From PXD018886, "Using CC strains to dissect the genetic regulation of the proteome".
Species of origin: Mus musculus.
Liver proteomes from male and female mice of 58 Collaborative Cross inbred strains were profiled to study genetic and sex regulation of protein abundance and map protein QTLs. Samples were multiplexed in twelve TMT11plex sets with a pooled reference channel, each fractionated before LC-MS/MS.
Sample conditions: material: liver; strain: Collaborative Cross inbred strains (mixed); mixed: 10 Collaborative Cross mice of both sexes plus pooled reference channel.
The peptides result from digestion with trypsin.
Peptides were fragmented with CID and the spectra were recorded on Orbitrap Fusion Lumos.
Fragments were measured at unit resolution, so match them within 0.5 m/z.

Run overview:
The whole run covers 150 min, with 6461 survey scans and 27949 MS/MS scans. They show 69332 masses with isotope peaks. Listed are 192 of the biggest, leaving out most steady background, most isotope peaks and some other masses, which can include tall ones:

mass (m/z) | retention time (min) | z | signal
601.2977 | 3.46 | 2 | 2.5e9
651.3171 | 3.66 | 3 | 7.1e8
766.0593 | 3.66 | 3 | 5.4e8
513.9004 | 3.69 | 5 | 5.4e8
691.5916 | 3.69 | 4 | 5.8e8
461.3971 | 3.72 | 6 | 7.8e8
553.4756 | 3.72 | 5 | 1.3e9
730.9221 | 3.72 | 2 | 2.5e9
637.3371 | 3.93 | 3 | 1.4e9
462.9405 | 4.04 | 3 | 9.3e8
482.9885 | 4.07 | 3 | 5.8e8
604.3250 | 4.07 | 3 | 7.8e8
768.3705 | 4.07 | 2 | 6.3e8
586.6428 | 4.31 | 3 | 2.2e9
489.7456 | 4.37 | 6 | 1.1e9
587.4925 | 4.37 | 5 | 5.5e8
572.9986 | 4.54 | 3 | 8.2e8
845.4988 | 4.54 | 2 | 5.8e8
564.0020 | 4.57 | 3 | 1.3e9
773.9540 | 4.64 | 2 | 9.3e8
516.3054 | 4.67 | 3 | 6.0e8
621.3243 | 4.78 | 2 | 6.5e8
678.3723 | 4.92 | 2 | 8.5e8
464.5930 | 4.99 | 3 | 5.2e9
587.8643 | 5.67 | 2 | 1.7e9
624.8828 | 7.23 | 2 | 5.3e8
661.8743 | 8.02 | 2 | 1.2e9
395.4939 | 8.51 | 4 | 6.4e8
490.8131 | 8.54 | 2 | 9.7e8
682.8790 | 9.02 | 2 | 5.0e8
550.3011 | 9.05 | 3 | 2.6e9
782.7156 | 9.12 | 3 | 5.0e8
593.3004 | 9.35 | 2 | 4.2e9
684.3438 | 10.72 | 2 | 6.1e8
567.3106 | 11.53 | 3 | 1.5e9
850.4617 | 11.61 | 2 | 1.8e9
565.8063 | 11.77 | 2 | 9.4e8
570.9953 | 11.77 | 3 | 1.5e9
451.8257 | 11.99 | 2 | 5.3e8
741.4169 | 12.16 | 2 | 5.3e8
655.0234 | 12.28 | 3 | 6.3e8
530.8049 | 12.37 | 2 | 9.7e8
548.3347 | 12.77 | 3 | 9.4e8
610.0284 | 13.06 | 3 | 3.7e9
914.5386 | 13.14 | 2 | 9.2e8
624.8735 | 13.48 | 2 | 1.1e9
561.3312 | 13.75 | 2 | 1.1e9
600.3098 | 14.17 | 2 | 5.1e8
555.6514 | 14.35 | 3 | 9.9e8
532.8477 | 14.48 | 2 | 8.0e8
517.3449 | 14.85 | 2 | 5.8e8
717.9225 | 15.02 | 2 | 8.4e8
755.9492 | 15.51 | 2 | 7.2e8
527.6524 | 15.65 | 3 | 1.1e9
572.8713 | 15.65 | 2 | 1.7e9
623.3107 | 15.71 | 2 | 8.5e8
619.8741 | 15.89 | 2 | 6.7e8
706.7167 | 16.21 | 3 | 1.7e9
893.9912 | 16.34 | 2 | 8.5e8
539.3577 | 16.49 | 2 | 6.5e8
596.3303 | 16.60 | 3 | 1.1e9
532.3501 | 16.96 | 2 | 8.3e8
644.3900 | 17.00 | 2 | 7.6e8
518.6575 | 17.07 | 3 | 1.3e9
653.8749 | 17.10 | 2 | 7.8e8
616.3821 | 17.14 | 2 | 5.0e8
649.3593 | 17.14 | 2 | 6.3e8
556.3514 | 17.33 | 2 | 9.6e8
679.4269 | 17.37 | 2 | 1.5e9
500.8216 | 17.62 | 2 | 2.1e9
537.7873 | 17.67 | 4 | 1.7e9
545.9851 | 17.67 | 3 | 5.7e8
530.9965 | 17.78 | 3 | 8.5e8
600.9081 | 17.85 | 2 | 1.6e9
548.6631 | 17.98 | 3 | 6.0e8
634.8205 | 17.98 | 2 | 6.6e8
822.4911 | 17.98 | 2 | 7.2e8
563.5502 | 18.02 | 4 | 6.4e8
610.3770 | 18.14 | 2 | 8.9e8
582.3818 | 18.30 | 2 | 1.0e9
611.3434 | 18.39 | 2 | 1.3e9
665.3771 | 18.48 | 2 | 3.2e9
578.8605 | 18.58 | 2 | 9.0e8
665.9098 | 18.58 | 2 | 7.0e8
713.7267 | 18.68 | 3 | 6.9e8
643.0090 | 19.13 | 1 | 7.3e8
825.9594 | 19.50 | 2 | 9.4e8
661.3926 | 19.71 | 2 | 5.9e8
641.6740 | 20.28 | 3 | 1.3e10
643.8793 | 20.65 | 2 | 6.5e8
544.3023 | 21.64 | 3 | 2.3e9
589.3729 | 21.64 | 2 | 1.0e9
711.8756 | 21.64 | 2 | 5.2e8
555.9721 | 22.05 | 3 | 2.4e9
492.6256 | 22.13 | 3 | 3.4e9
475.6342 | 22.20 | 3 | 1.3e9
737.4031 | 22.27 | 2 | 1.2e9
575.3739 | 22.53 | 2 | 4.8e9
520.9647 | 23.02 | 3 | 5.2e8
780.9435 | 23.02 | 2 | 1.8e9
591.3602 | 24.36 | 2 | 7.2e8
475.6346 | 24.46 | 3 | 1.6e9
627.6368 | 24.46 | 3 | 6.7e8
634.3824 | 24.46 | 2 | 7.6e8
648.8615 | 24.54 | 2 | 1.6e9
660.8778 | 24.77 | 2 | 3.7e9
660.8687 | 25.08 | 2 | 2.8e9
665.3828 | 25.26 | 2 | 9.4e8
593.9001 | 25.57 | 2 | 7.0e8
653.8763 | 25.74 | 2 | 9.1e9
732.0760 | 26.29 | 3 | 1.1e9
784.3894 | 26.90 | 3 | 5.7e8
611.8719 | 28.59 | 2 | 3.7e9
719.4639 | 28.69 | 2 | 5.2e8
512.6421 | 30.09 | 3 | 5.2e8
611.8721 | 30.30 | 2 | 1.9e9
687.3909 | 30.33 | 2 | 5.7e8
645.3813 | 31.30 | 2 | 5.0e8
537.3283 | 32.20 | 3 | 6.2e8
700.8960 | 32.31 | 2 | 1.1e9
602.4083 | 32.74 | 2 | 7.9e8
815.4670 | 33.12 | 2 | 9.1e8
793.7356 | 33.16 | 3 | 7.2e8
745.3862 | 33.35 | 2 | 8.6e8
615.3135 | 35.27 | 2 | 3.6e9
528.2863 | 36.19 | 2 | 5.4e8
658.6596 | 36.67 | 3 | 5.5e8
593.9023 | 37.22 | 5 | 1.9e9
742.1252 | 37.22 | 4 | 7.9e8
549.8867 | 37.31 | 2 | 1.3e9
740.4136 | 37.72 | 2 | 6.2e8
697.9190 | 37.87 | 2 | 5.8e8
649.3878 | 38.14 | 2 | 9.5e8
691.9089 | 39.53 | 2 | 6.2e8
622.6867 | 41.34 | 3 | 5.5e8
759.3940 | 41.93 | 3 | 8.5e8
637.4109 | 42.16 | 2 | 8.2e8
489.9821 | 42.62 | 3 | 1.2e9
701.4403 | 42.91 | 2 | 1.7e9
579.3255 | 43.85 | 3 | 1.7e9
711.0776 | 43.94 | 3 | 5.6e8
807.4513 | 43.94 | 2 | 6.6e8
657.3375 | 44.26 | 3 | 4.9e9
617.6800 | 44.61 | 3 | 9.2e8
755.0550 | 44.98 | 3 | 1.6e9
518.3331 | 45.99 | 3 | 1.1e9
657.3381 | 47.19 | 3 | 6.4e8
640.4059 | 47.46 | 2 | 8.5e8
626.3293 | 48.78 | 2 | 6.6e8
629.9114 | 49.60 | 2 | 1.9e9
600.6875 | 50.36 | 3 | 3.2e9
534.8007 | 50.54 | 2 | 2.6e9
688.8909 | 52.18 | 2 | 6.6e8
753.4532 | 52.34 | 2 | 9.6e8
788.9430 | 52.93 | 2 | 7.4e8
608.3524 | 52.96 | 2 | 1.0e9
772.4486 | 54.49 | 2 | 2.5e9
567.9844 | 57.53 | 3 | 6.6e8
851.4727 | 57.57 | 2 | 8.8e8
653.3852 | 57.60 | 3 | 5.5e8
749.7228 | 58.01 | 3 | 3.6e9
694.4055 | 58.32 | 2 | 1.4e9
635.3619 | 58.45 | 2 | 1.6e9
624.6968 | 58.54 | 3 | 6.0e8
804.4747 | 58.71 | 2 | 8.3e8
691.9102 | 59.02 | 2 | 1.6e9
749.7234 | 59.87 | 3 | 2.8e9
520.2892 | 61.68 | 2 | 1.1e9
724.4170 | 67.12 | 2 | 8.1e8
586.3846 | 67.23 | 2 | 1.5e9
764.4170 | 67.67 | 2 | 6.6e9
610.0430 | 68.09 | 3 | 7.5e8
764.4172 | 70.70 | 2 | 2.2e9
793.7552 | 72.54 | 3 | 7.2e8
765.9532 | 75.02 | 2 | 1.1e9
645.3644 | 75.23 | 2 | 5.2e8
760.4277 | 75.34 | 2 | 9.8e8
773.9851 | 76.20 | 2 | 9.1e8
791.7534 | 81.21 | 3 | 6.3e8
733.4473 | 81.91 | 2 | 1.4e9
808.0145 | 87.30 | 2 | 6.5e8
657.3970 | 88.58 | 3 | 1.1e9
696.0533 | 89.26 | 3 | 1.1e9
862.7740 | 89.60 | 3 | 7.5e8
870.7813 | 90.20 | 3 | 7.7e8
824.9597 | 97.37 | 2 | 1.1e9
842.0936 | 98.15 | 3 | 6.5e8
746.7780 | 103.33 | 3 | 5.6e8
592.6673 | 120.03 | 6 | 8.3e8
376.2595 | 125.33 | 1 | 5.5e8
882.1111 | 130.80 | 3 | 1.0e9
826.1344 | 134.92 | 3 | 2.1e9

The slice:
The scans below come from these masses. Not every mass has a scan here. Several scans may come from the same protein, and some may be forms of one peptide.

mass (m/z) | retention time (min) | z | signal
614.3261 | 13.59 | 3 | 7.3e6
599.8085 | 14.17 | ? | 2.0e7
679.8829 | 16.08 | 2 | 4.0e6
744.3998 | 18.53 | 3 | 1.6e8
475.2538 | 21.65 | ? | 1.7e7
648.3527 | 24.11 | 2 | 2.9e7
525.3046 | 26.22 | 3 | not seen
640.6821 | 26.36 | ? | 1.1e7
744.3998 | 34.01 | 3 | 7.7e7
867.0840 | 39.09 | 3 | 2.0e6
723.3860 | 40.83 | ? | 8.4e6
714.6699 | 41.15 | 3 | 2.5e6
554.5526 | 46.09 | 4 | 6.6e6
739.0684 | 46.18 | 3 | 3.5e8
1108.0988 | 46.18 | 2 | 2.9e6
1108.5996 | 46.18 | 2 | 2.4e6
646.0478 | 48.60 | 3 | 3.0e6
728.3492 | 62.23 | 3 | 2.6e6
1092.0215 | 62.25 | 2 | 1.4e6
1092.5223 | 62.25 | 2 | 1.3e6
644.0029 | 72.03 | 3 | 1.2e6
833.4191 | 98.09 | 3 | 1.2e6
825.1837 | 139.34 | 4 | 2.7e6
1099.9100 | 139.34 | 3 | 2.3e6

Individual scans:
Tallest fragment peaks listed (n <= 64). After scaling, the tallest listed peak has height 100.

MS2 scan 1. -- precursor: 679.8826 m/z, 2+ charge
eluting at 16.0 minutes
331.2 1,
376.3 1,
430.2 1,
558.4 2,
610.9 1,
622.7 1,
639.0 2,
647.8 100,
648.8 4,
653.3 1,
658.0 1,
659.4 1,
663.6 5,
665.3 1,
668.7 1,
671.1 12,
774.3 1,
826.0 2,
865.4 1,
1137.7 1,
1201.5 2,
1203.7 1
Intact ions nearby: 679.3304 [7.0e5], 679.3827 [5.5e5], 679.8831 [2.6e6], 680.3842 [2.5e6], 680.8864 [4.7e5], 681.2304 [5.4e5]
Fragment matches: 376.3 y_1 +K(tmt) | 671.1 p-H2O^2+
Likeliest peptide: (tmt)-TVQMM(ox)FK(tmt) [0.60] / (tmt)-TVQM(ox)MFK(tmt) [0.30]

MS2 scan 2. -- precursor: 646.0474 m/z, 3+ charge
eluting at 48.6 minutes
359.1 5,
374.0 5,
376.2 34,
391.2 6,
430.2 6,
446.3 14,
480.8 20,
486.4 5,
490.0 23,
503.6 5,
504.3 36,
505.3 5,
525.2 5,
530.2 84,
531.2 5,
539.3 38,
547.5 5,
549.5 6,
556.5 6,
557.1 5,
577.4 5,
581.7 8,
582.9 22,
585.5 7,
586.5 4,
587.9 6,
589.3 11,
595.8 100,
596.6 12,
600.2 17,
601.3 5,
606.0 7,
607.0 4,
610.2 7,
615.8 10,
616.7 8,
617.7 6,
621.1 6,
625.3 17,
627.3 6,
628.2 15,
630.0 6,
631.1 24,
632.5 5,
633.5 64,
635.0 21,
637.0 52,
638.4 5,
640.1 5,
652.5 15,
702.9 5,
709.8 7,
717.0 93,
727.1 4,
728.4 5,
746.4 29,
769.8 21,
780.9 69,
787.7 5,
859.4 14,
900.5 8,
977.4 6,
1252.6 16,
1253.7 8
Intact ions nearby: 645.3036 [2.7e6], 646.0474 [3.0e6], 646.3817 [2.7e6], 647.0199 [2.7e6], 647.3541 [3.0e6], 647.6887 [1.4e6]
Fragment matches: 376.2 y_1 +K(tmt) | 504.3 y_2 +Q | 633.5 y_3 +E | 746.4 y_4 +L | 859.4 y_5 +I | 446.3 b_6^2+ | 490.0 b_7^2+ +S | 539.3 b_8^2+ +V | 595.8 b_9^2+ +I | 652.5 b_10^2+ +L | 717.0 b_11^2+ +E | 780.9 b_12^2+ +Q | 480.8 b_7-H2O^2+ | 530.2 b_8-H2O^2+ | 505.3 y_2 iso1
Likeliest peptide: (tmt)-NHPDVVSVILEQK(tmt) [0.99]

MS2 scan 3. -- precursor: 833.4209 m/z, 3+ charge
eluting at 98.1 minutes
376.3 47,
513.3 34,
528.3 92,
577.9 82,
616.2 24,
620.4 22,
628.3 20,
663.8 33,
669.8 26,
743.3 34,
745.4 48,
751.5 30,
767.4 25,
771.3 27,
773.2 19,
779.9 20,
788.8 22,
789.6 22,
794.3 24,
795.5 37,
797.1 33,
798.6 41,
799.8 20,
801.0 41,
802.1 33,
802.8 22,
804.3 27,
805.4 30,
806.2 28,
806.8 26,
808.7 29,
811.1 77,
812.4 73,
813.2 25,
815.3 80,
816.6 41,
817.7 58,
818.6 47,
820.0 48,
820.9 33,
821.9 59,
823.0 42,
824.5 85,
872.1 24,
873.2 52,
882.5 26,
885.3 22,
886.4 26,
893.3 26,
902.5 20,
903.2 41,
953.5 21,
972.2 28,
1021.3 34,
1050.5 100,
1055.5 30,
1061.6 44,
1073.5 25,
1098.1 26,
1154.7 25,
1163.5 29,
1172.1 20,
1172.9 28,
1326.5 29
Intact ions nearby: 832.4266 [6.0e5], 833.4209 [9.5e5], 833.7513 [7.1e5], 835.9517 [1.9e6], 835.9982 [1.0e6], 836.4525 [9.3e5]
Fragment matches: 376.3 y_1 +K(tmt) | 513.3 y_2 +H | 628.3 y_3 +D | 743.3 y_4 +D | 903.2 y_5 +C(cam) | 1050.5 y_6 +F | 1163.5 y_7 +L | 1326.5 y_8 +Y | 663.8 y_8^2+ | 616.2 b_3 +(tmt)-AEW | 745.4 b_4 +E | 873.2 b_5 +Q | 1073.5 b_7 +VT | 798.6 b_11^2+ | 885.3 y_5-H2O | 886.4 y_5-NH3 | 1154.7 b_8-H2O | 577.9 b_8-H2O^2+
Likeliest peptide: (tmt)-AEWEQVTVYLFC(cam)DDHK(tmt) [0.99]

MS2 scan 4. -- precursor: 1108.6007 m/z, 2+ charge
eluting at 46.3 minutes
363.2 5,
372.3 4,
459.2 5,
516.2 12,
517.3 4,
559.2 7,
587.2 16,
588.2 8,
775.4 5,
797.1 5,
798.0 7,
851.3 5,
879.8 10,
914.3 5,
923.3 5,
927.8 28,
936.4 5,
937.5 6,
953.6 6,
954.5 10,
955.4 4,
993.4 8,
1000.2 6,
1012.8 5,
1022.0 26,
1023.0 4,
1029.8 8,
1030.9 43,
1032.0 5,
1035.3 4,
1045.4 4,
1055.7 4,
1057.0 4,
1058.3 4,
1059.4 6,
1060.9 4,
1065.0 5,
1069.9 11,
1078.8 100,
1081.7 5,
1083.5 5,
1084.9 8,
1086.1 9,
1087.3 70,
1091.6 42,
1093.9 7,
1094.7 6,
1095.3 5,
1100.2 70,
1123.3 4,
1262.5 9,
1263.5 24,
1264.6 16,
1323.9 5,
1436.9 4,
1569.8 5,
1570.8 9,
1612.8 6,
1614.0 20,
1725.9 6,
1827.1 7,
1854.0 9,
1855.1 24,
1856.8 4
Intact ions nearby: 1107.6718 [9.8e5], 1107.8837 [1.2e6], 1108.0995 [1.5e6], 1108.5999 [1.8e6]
Fragment matches: 363.2 y_3 +MGR | 993.4 y_9 | 1262.5 y_12 +PAT | 372.3 b_2 +(tmt)-AA | 459.2 b_3 +S | 516.2 b_4 +G | 587.2 b_5 +A | 953.6 b_8 +PLR | 936.4 b_8-NH3 | 559.2 a_5 | 517.3 b_4 iso1 | 588.2 b_5 iso1
Likeliest peptide: (tmt)-AASGAPLRPATVLGTMEMGR picked at isotope +1 [0.90]

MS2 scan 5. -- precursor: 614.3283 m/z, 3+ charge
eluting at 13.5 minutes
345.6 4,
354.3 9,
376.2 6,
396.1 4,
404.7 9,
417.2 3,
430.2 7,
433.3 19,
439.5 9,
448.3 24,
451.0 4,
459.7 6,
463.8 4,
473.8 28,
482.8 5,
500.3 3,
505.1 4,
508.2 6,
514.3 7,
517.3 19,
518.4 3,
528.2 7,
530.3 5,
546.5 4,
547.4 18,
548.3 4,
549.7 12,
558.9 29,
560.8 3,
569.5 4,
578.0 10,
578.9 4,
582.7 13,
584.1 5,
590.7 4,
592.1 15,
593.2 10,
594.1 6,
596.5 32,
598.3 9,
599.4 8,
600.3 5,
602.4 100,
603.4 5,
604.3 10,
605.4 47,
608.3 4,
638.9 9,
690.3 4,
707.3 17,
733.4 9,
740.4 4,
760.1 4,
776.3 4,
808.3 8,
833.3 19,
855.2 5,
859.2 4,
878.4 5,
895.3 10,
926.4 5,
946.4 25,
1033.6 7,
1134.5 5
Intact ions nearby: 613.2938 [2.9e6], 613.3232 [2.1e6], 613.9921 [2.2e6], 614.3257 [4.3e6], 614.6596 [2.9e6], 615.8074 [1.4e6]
Fragment matches: 376.2 y_1 +K(tmt) | 433.3 y_2 +G | 547.4 y_3 +N | 707.3 y_4 +C(cam) | 354.3 y_4^2+ | 808.3 y_5 +T | 404.7 y_5^2+ | 895.3 y_6 +S | 448.3 y_6^2+ | 590.7 y_9^2+ +DGI | 604.3 b_4 | 776.3 b_6 +GD | 833.3 b_7 +G | 417.2 b_7^2+ | 946.4 b_8 +I | 473.8 b_8^2+ | 1033.6 b_9 +S | 517.3 b_9^2+ | 1134.5 b_10 +T | 690.3 y_4-NH3 | 878.4 y_6-NH3 | 558.9 b_10-H2O^2+ | 638.9 b_11-H2O^2+ | 733.4 b_13^2+ or y_12-H2O^2+ | 548.3 y_3 iso1
Likeliest peptide: (tmt)-AGFVGDGISTC(cam)NGK(tmt) [0.99]

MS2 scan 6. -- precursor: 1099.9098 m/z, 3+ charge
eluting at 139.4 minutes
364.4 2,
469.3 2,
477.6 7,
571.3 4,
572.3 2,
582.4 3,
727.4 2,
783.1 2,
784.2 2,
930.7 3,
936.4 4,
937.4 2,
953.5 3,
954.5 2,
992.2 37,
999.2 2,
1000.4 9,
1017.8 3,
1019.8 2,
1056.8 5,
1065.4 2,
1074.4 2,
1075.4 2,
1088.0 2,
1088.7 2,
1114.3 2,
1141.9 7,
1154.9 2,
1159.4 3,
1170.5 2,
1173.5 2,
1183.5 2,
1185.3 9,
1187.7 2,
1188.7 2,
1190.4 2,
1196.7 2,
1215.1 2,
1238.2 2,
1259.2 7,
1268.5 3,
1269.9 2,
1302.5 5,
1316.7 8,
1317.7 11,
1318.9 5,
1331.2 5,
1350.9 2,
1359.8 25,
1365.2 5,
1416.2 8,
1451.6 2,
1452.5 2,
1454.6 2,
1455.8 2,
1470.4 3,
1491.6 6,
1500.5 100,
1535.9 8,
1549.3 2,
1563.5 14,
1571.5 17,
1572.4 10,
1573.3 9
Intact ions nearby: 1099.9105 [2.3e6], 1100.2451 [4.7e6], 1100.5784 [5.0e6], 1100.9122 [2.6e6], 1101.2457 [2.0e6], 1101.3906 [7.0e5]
Fragment matches: 571.3 y_4 | 727.4 y_5 +R | 364.4 y_5^2+ | 953.5 y_7 +PE | 469.3 b_3 +(tmt)-APA | 582.4 b_4 +L | 930.7 b_8 | 1017.8 b_9 +S | 1187.7 b_11 +GL | 1316.7 b_12 +E | 936.4 y_7-NH3 | 937.4 y_7-NH3 iso1 | 954.5 y_7 iso1 | 1188.7 b_11 iso1
Likeliest peptide: (tmt)-APALGGSFSGLEPMGLLWAMEPERPLWR [0.90]

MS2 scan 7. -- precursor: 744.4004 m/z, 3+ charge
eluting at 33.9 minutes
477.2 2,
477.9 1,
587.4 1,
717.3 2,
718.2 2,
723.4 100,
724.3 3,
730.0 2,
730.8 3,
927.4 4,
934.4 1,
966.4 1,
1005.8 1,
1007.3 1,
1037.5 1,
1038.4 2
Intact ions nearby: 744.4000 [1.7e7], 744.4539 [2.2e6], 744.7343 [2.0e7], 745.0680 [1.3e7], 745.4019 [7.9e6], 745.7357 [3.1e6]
Fragment matches: 723.4 y_6-NH3 | 724.3 y_6-NH3 iso1
Likeliest peptide: (tmt)-AASGAPLRPATVLGTM(ox)EMGR [0.30] / (tmt)-AASGAPLRPATVLGTMEM(ox)GR [0.30]

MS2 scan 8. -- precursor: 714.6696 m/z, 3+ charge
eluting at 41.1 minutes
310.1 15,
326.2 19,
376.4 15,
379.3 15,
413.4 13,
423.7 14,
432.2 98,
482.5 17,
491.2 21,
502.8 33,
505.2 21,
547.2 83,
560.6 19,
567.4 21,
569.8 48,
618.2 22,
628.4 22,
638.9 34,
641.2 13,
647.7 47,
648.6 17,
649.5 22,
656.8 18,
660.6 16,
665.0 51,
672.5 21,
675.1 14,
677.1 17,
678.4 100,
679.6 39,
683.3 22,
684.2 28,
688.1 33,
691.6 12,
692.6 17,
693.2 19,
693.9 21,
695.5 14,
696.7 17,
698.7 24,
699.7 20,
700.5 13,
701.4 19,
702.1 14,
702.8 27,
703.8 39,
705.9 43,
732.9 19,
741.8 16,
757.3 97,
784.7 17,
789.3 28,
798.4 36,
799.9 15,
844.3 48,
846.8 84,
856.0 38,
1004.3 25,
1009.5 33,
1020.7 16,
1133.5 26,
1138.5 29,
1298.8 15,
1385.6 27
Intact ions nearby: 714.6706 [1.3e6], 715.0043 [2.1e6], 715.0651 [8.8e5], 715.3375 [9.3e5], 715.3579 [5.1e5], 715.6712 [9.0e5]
Fragment matches: 432.2 y_3 +PC(cam)R | 547.2 y_4 +D | 757.3 y_6 +PI | 379.3 y_6^2+ | 844.3 y_7 +S | 1004.3 y_8 +C(cam) | 502.8 y_8^2+ | 1133.5 y_9 +E | 567.4 y_9^2+ | 677.1 y_11^2+ +GY | 618.2 b_4 | 1009.5 b_8 | 505.2 b_8^2+ | 1138.5 b_9 +E | 569.8 b_9^2+ | 1385.6 b_11 +C(cam)S | 693.2 b_11^2+ | 741.8 b_12^2+ +P | 856.0 b_14^2+ +ID | 732.9 b_12-H2O^2+ | 798.4 y_14^2+ or b_13^2+
Likeliest peptide: (tmt)-LGFAGNGYEC(cam)SPIDPC(cam)R [0.99]

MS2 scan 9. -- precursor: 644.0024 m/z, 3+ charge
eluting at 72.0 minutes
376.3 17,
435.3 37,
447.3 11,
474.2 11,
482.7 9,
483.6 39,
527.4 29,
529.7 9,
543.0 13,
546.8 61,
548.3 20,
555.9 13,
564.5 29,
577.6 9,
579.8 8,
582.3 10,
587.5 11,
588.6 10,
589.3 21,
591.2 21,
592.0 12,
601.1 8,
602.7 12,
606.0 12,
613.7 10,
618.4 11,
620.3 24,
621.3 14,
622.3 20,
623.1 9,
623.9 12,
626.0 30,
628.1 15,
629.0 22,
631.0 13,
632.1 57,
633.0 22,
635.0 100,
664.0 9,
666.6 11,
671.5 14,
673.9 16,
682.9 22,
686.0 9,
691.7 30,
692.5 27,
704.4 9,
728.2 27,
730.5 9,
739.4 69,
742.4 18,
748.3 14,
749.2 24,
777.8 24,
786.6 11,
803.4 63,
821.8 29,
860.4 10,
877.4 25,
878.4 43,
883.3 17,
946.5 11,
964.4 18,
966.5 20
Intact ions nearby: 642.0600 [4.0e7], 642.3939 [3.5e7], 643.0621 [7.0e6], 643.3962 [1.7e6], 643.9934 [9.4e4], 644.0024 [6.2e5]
Fragment matches: 435.3 y_3 +FLR | 548.3 y_4 +I | 635.0 y_5 +S | 749.2 y_6 +N | 877.4 y_8 +GA | 964.4 y_9 +S | 482.7 y_9^2+ | 564.5 y_10^2+ +Y | 629.0 y_11^2+ +E | 803.4 b_5 | 966.5 b_6 +Y | 527.4 b_7^2+ +S | 591.2 b_9^2+ +GA | 748.3 b_12^2+ +NSI | 878.4 b_14^2+ +FL | 546.8 b_8-H2O^2+ | 739.4 b_12-H2O^2+
Likeliest peptide: (tmt)-IAEMEYSGANSIFLR [0.99]

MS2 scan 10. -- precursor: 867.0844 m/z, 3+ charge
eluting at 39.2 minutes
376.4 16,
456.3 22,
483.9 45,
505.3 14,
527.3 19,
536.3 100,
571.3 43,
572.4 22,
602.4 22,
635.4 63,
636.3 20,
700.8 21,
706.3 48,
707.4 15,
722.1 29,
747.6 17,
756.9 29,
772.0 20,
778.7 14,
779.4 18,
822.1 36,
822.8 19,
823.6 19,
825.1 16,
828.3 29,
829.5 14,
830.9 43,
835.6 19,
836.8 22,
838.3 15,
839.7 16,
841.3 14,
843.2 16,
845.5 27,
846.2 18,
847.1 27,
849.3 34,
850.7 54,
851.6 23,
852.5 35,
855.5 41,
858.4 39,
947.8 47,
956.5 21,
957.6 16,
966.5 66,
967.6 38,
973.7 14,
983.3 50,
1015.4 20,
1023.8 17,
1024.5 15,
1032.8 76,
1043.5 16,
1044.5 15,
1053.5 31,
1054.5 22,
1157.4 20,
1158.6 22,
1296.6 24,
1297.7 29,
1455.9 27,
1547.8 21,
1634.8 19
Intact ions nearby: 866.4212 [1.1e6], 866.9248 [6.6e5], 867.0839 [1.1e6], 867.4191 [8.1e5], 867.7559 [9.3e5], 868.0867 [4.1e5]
Fragment matches: 376.4 y_1 +K(tmt) | 536.3 y_2 +C(cam) | 635.4 y_3 +V | 706.3 y_4 +A | 966.5 y_6 +PY | 483.9 y_6^2+ | 1053.5 y_7 +S | 527.3 y_7^2+ | 722.1 y_11^2+ | 778.7 y_12^2+ +N | 843.2 y_13^2+ +Q | 1015.4 y_16^2+ +PC(cam)S | 456.3 b_2 +(tmt)-LL | 571.3 b_3 +D | 828.3 b_5 +PC(cam) | 1043.5 b_7 +SQ | 1157.4 b_8 +N | 947.8 b_15^2+ | 983.3 b_16^2+ +A | 1032.8 b_17^2+ +V | 636.3 y_3 iso1 | 707.4 y_4 iso1 | 829.5 b_5 iso1 | 967.6 y_6 iso1 | 1054.5 y_7 iso1
Likeliest peptide: (tmt)-LLDPC(cam)SQNN(deam)GGC(cam)SPYAVC(cam)K(tmt) [0.65] / (tmt)-LLDPC(cam)SQN(deam)NGGC(cam)SPYAVC(cam)K(tmt) [0.15] / (tmt)-LLDPC(cam)SQ(deam)NNGGC(cam)SPYAVC(cam)K(tmt) [0.05]

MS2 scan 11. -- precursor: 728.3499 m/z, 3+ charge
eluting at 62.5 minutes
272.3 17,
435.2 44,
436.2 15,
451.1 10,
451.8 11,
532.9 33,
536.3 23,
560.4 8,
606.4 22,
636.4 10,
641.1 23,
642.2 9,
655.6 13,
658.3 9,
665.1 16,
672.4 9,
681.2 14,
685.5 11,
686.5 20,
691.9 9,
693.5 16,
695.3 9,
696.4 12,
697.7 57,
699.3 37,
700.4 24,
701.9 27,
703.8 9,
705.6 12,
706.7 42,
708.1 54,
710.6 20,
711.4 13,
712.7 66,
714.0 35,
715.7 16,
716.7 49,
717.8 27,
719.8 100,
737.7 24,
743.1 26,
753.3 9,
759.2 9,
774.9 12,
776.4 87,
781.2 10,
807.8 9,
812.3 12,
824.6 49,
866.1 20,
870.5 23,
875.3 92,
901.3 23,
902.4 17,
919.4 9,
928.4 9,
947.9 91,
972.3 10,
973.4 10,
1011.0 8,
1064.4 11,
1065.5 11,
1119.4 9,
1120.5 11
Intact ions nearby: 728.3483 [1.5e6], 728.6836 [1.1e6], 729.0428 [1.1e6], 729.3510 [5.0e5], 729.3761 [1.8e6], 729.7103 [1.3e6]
Fragment matches: 272.3 y_2 +PR | 435.2 y_3 +Y | 536.3 y_4 +T | 699.3 y_5 +Y | 812.3 y_6 +I | 972.3 y_7 +C(cam) | 1119.4 y_8 +F | 560.4 y_8^2+ | 712.7 y_11^2+ +AAY | 658.3 b_4 | 759.2 b_5 +T | 901.3 b_7 +AA | 1064.4 b_8 +Y | 532.9 b_8^2+ | 606.4 b_9^2+ +F | 686.5 b_10^2+ +C(cam) | 743.1 b_11^2+ +I | 824.6 b_12^2+ +Y | 875.3 b_13^2+ +T | 866.1 b_13-H2O^2+ | 436.2 y_3 iso1
Likeliest peptide: (tmt)-SPEDTAAYFC(cam)IYTYPR [0.99]

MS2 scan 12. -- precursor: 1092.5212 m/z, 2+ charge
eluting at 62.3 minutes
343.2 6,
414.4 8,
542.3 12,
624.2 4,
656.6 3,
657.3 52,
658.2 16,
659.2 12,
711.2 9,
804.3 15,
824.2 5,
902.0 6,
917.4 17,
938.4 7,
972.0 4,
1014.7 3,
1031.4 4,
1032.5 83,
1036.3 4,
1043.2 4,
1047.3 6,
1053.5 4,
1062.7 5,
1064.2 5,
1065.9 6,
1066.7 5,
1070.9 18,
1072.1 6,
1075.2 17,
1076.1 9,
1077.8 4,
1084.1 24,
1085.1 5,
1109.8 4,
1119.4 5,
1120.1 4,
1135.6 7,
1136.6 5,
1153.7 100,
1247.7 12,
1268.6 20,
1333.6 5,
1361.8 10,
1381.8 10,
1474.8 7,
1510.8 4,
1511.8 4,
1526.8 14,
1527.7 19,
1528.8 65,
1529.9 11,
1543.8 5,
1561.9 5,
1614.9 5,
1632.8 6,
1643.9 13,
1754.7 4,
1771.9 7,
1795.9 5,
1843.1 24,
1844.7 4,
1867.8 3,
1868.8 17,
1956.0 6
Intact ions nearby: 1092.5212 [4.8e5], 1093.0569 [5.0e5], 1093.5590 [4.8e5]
Fragment matches: none made
Likeliest peptide: none found

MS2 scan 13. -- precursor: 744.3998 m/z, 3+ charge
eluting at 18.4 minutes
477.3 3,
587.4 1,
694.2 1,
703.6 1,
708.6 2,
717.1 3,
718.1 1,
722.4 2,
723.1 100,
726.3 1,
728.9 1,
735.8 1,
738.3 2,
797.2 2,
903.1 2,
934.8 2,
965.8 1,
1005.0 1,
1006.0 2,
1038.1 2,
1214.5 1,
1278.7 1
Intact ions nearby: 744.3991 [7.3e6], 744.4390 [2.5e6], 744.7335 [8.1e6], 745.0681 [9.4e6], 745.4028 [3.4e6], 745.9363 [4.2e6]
Fragment matches: 477.3 b_8^2+ | 723.1 y_6-NH3
Likeliest peptide: (tmt)-AASGAPLRPATVLGTM(ox)EMGR [0.60] / (tmt)-AASGAPLRPATVLGTMEM(ox)GR [0.30]

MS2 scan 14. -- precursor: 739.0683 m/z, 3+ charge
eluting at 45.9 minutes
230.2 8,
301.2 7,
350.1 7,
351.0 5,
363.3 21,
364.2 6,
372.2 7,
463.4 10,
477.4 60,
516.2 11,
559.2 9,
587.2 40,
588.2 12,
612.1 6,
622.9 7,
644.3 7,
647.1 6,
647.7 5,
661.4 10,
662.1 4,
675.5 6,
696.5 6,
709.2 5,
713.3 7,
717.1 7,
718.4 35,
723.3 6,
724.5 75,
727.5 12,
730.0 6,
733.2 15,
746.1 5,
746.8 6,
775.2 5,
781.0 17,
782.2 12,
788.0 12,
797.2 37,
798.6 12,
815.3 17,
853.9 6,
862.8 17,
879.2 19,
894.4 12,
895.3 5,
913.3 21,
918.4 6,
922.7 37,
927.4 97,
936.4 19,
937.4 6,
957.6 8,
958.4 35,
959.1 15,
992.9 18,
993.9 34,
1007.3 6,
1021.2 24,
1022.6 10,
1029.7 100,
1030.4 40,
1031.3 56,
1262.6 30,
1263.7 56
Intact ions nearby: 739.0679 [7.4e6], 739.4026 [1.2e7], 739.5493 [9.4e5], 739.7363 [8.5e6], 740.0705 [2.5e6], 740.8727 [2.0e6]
Fragment matches: 363.3 y_3 +MGR | 724.5 y_6 +TME | 894.4 y_8 +LG | 1262.6 y_12 | 815.3 y_15^2+ +PLR | 879.2 y_17^2+ +GA | 922.7 y_18^2+ +S | 958.4 y_19^2+ +A | 301.2 b_1 +(tmt)-A | 372.2 b_2 +A | 516.2 b_4 +SG | 587.2 b_5 +A | 477.4 b_8^2+ +PLR | 612.1 b_11^2+ +PAT | 661.4 b_12^2+ +V | 718.4 b_13^2+ +L | 797.2 b_15^2+ +GT | 862.8 b_16^2+ +M | 927.4 b_17^2+ +E | 992.9 b_18^2+ +M | 1021.2 b_19^2+ +G | 936.4 b_8-NH3 | 788.0 b_15-H2O^2+ | 1022.6 a_9 | 733.2 p-H2O^3+ | 364.2 y_3 iso1 | 588.2 b_5 iso1 | 895.3 y_8 iso1 | 937.4 b_8-NH3 iso1
Likeliest peptide: (tmt)-AASGAPLRPATVLGTMEMGR [0.99]

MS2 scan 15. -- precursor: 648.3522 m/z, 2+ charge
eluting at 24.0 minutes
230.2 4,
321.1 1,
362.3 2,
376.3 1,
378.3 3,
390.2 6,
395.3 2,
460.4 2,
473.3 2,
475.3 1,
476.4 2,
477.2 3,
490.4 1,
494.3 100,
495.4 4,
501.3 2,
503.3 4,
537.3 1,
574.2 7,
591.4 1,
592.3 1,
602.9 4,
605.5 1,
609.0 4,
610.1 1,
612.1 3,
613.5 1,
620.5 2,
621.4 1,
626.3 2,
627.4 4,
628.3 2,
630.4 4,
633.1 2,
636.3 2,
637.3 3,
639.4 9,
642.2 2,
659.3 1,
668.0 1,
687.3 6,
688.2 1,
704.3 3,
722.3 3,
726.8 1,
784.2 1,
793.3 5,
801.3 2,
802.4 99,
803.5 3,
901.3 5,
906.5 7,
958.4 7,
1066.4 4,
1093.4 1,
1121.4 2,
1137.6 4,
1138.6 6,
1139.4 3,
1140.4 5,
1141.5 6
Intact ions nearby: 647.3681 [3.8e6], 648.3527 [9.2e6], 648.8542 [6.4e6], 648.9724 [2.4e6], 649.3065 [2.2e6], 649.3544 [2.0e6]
Fragment matches: 494.3 y_4 | 722.3 y_6 +LD | 793.3 y_7 +A | 906.5 y_8 +L | 390.2 b_1 +(tmt)-C(cam) | 503.3 b_2 +L | 574.2 b_3 +A | 687.3 b_4 +L | 802.4 b_5 +D | 901.3 b_6 +V | 958.4 b_7 +G | 477.2 y_4-NH3 | 704.3 y_6-H2O | 639.4 p-H2O^2+ | 495.4 y_4 iso1 | 688.2 b_4 iso1 | 803.5 b_5 iso1
Likeliest peptide: (tmt)-C(cam)LALDVGYR [0.99]

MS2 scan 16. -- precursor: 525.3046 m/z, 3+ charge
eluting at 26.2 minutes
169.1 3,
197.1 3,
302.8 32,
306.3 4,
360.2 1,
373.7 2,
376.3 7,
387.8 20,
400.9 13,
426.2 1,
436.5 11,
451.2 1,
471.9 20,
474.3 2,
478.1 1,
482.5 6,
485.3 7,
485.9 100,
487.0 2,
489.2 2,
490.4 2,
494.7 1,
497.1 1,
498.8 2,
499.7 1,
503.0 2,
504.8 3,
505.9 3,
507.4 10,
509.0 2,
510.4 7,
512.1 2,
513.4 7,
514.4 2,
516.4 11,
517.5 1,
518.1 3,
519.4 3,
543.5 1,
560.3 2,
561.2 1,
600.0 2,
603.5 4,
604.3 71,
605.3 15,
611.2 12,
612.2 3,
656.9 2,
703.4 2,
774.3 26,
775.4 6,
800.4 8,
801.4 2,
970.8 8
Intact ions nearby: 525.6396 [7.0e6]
Fragment matches: 376.3 y_1 +K(tmt) | 507.4 y_2 +M | 604.3 y_3 +P | 302.8 y_3^2+ | 703.4 y_4 +V | 800.4 y_5 +P | 400.9 y_5^2+ | 482.5 y_6^2+ +Y | 611.2 b_3 +(tmt)-IMH | 306.3 b_3^2+ | 774.3 b_4 +Y | 387.8 b_4^2+ | 436.5 b_5^2+ +P | 485.9 b_6^2+ +V | 519.4 p-H2O^3+ | 605.3 y_3 iso1 | 612.2 b_3 iso1 | 775.4 b_4 iso1 | 801.4 y_5 iso1
Likeliest peptide: (tmt)-IMHYPVPMK(tmt) [0.99]

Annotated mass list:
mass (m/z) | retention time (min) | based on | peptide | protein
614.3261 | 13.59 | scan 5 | (tmt)-AGFVGDGISTC(cam)NGK(tmt) | Stab1
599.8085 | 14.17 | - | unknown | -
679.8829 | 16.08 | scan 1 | (tmt)-TVQMM(ox)FK(tmt) (site uncertain) | Serpinb8
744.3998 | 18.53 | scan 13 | (tmt)-AASGAPLRPATVLGTM(ox)EMGR (site uncertain) | Akr7a2
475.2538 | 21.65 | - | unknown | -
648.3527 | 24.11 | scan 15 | (tmt)-C(cam)LALDVGYR | Akr1c13
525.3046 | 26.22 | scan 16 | (tmt)-IMHYPVPMK(tmt) | Akr1c13
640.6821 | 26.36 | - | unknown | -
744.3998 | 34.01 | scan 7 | (tmt)-AASGAPLRPATVLGTM(ox)EMGR (only a guess) | Akr7a2, if the peptide is right
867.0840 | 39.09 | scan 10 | (tmt)-LLDPC(cam)SQNN(deam)GGC(cam)SPYAVC(cam)K(tmt) (site uncertain) | Stab1
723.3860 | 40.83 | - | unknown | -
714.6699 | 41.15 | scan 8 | (tmt)-LGFAGNGYEC(cam)SPIDPC(cam)R | Stab1
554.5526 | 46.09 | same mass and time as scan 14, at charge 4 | (tmt)-AASGAPLRPATVLGTMEMGR | Akr7a2
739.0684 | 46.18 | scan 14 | (tmt)-AASGAPLRPATVLGTMEMGR | Akr7a2
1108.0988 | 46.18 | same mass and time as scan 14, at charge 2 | (tmt)-AASGAPLRPATVLGTMEMGR | Akr7a2
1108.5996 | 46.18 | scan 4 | (tmt)-AASGAPLRPATVLGTMEMGR picked at isotope +1 | Akr7a2
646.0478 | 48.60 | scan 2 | (tmt)-NHPDVVSVILEQK(tmt) | Ankfy1
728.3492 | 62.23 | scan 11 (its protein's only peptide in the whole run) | (tmt)-SPEDTAAYFC(cam)IYTYPR | Sphk2 (rests on one peptide)
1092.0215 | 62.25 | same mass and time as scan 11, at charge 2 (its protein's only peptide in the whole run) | (tmt)-SPEDTAAYFC(cam)IYTYPR | Sphk2 (rests on one peptide)
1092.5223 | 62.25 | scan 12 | unknown | -
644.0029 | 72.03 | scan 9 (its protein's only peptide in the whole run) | (tmt)-IAEMEYSGANSIFLR | Bysl (rests on one peptide)
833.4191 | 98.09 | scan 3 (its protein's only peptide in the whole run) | (tmt)-AEWEQVTVYLFC(cam)DDHK(tmt) | Las1l (rests on one peptide)
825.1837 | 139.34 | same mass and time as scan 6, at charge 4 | (tmt)-APALGGSFSGLEPMGLLWAMEPERPLWR | Acot2
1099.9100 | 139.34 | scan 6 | (tmt)-APALGGSFSGLEPMGLLWAMEPERPLWR | Acot2

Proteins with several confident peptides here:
- Scans 5, 8 and 10: 3 peptides of Stabilin-1 (Stab1, Q8R4Y4). These scans cover residues 937-953, 1541-1559 and 2311-2324 of its 2571 residues.
- Scans 15 and 16: 2 peptides of Aldo-keto reductase family 1 member C13 (Akr1c13, Q8VC28). These scans cover residues 39-47 and 115-123 of its 323 residues.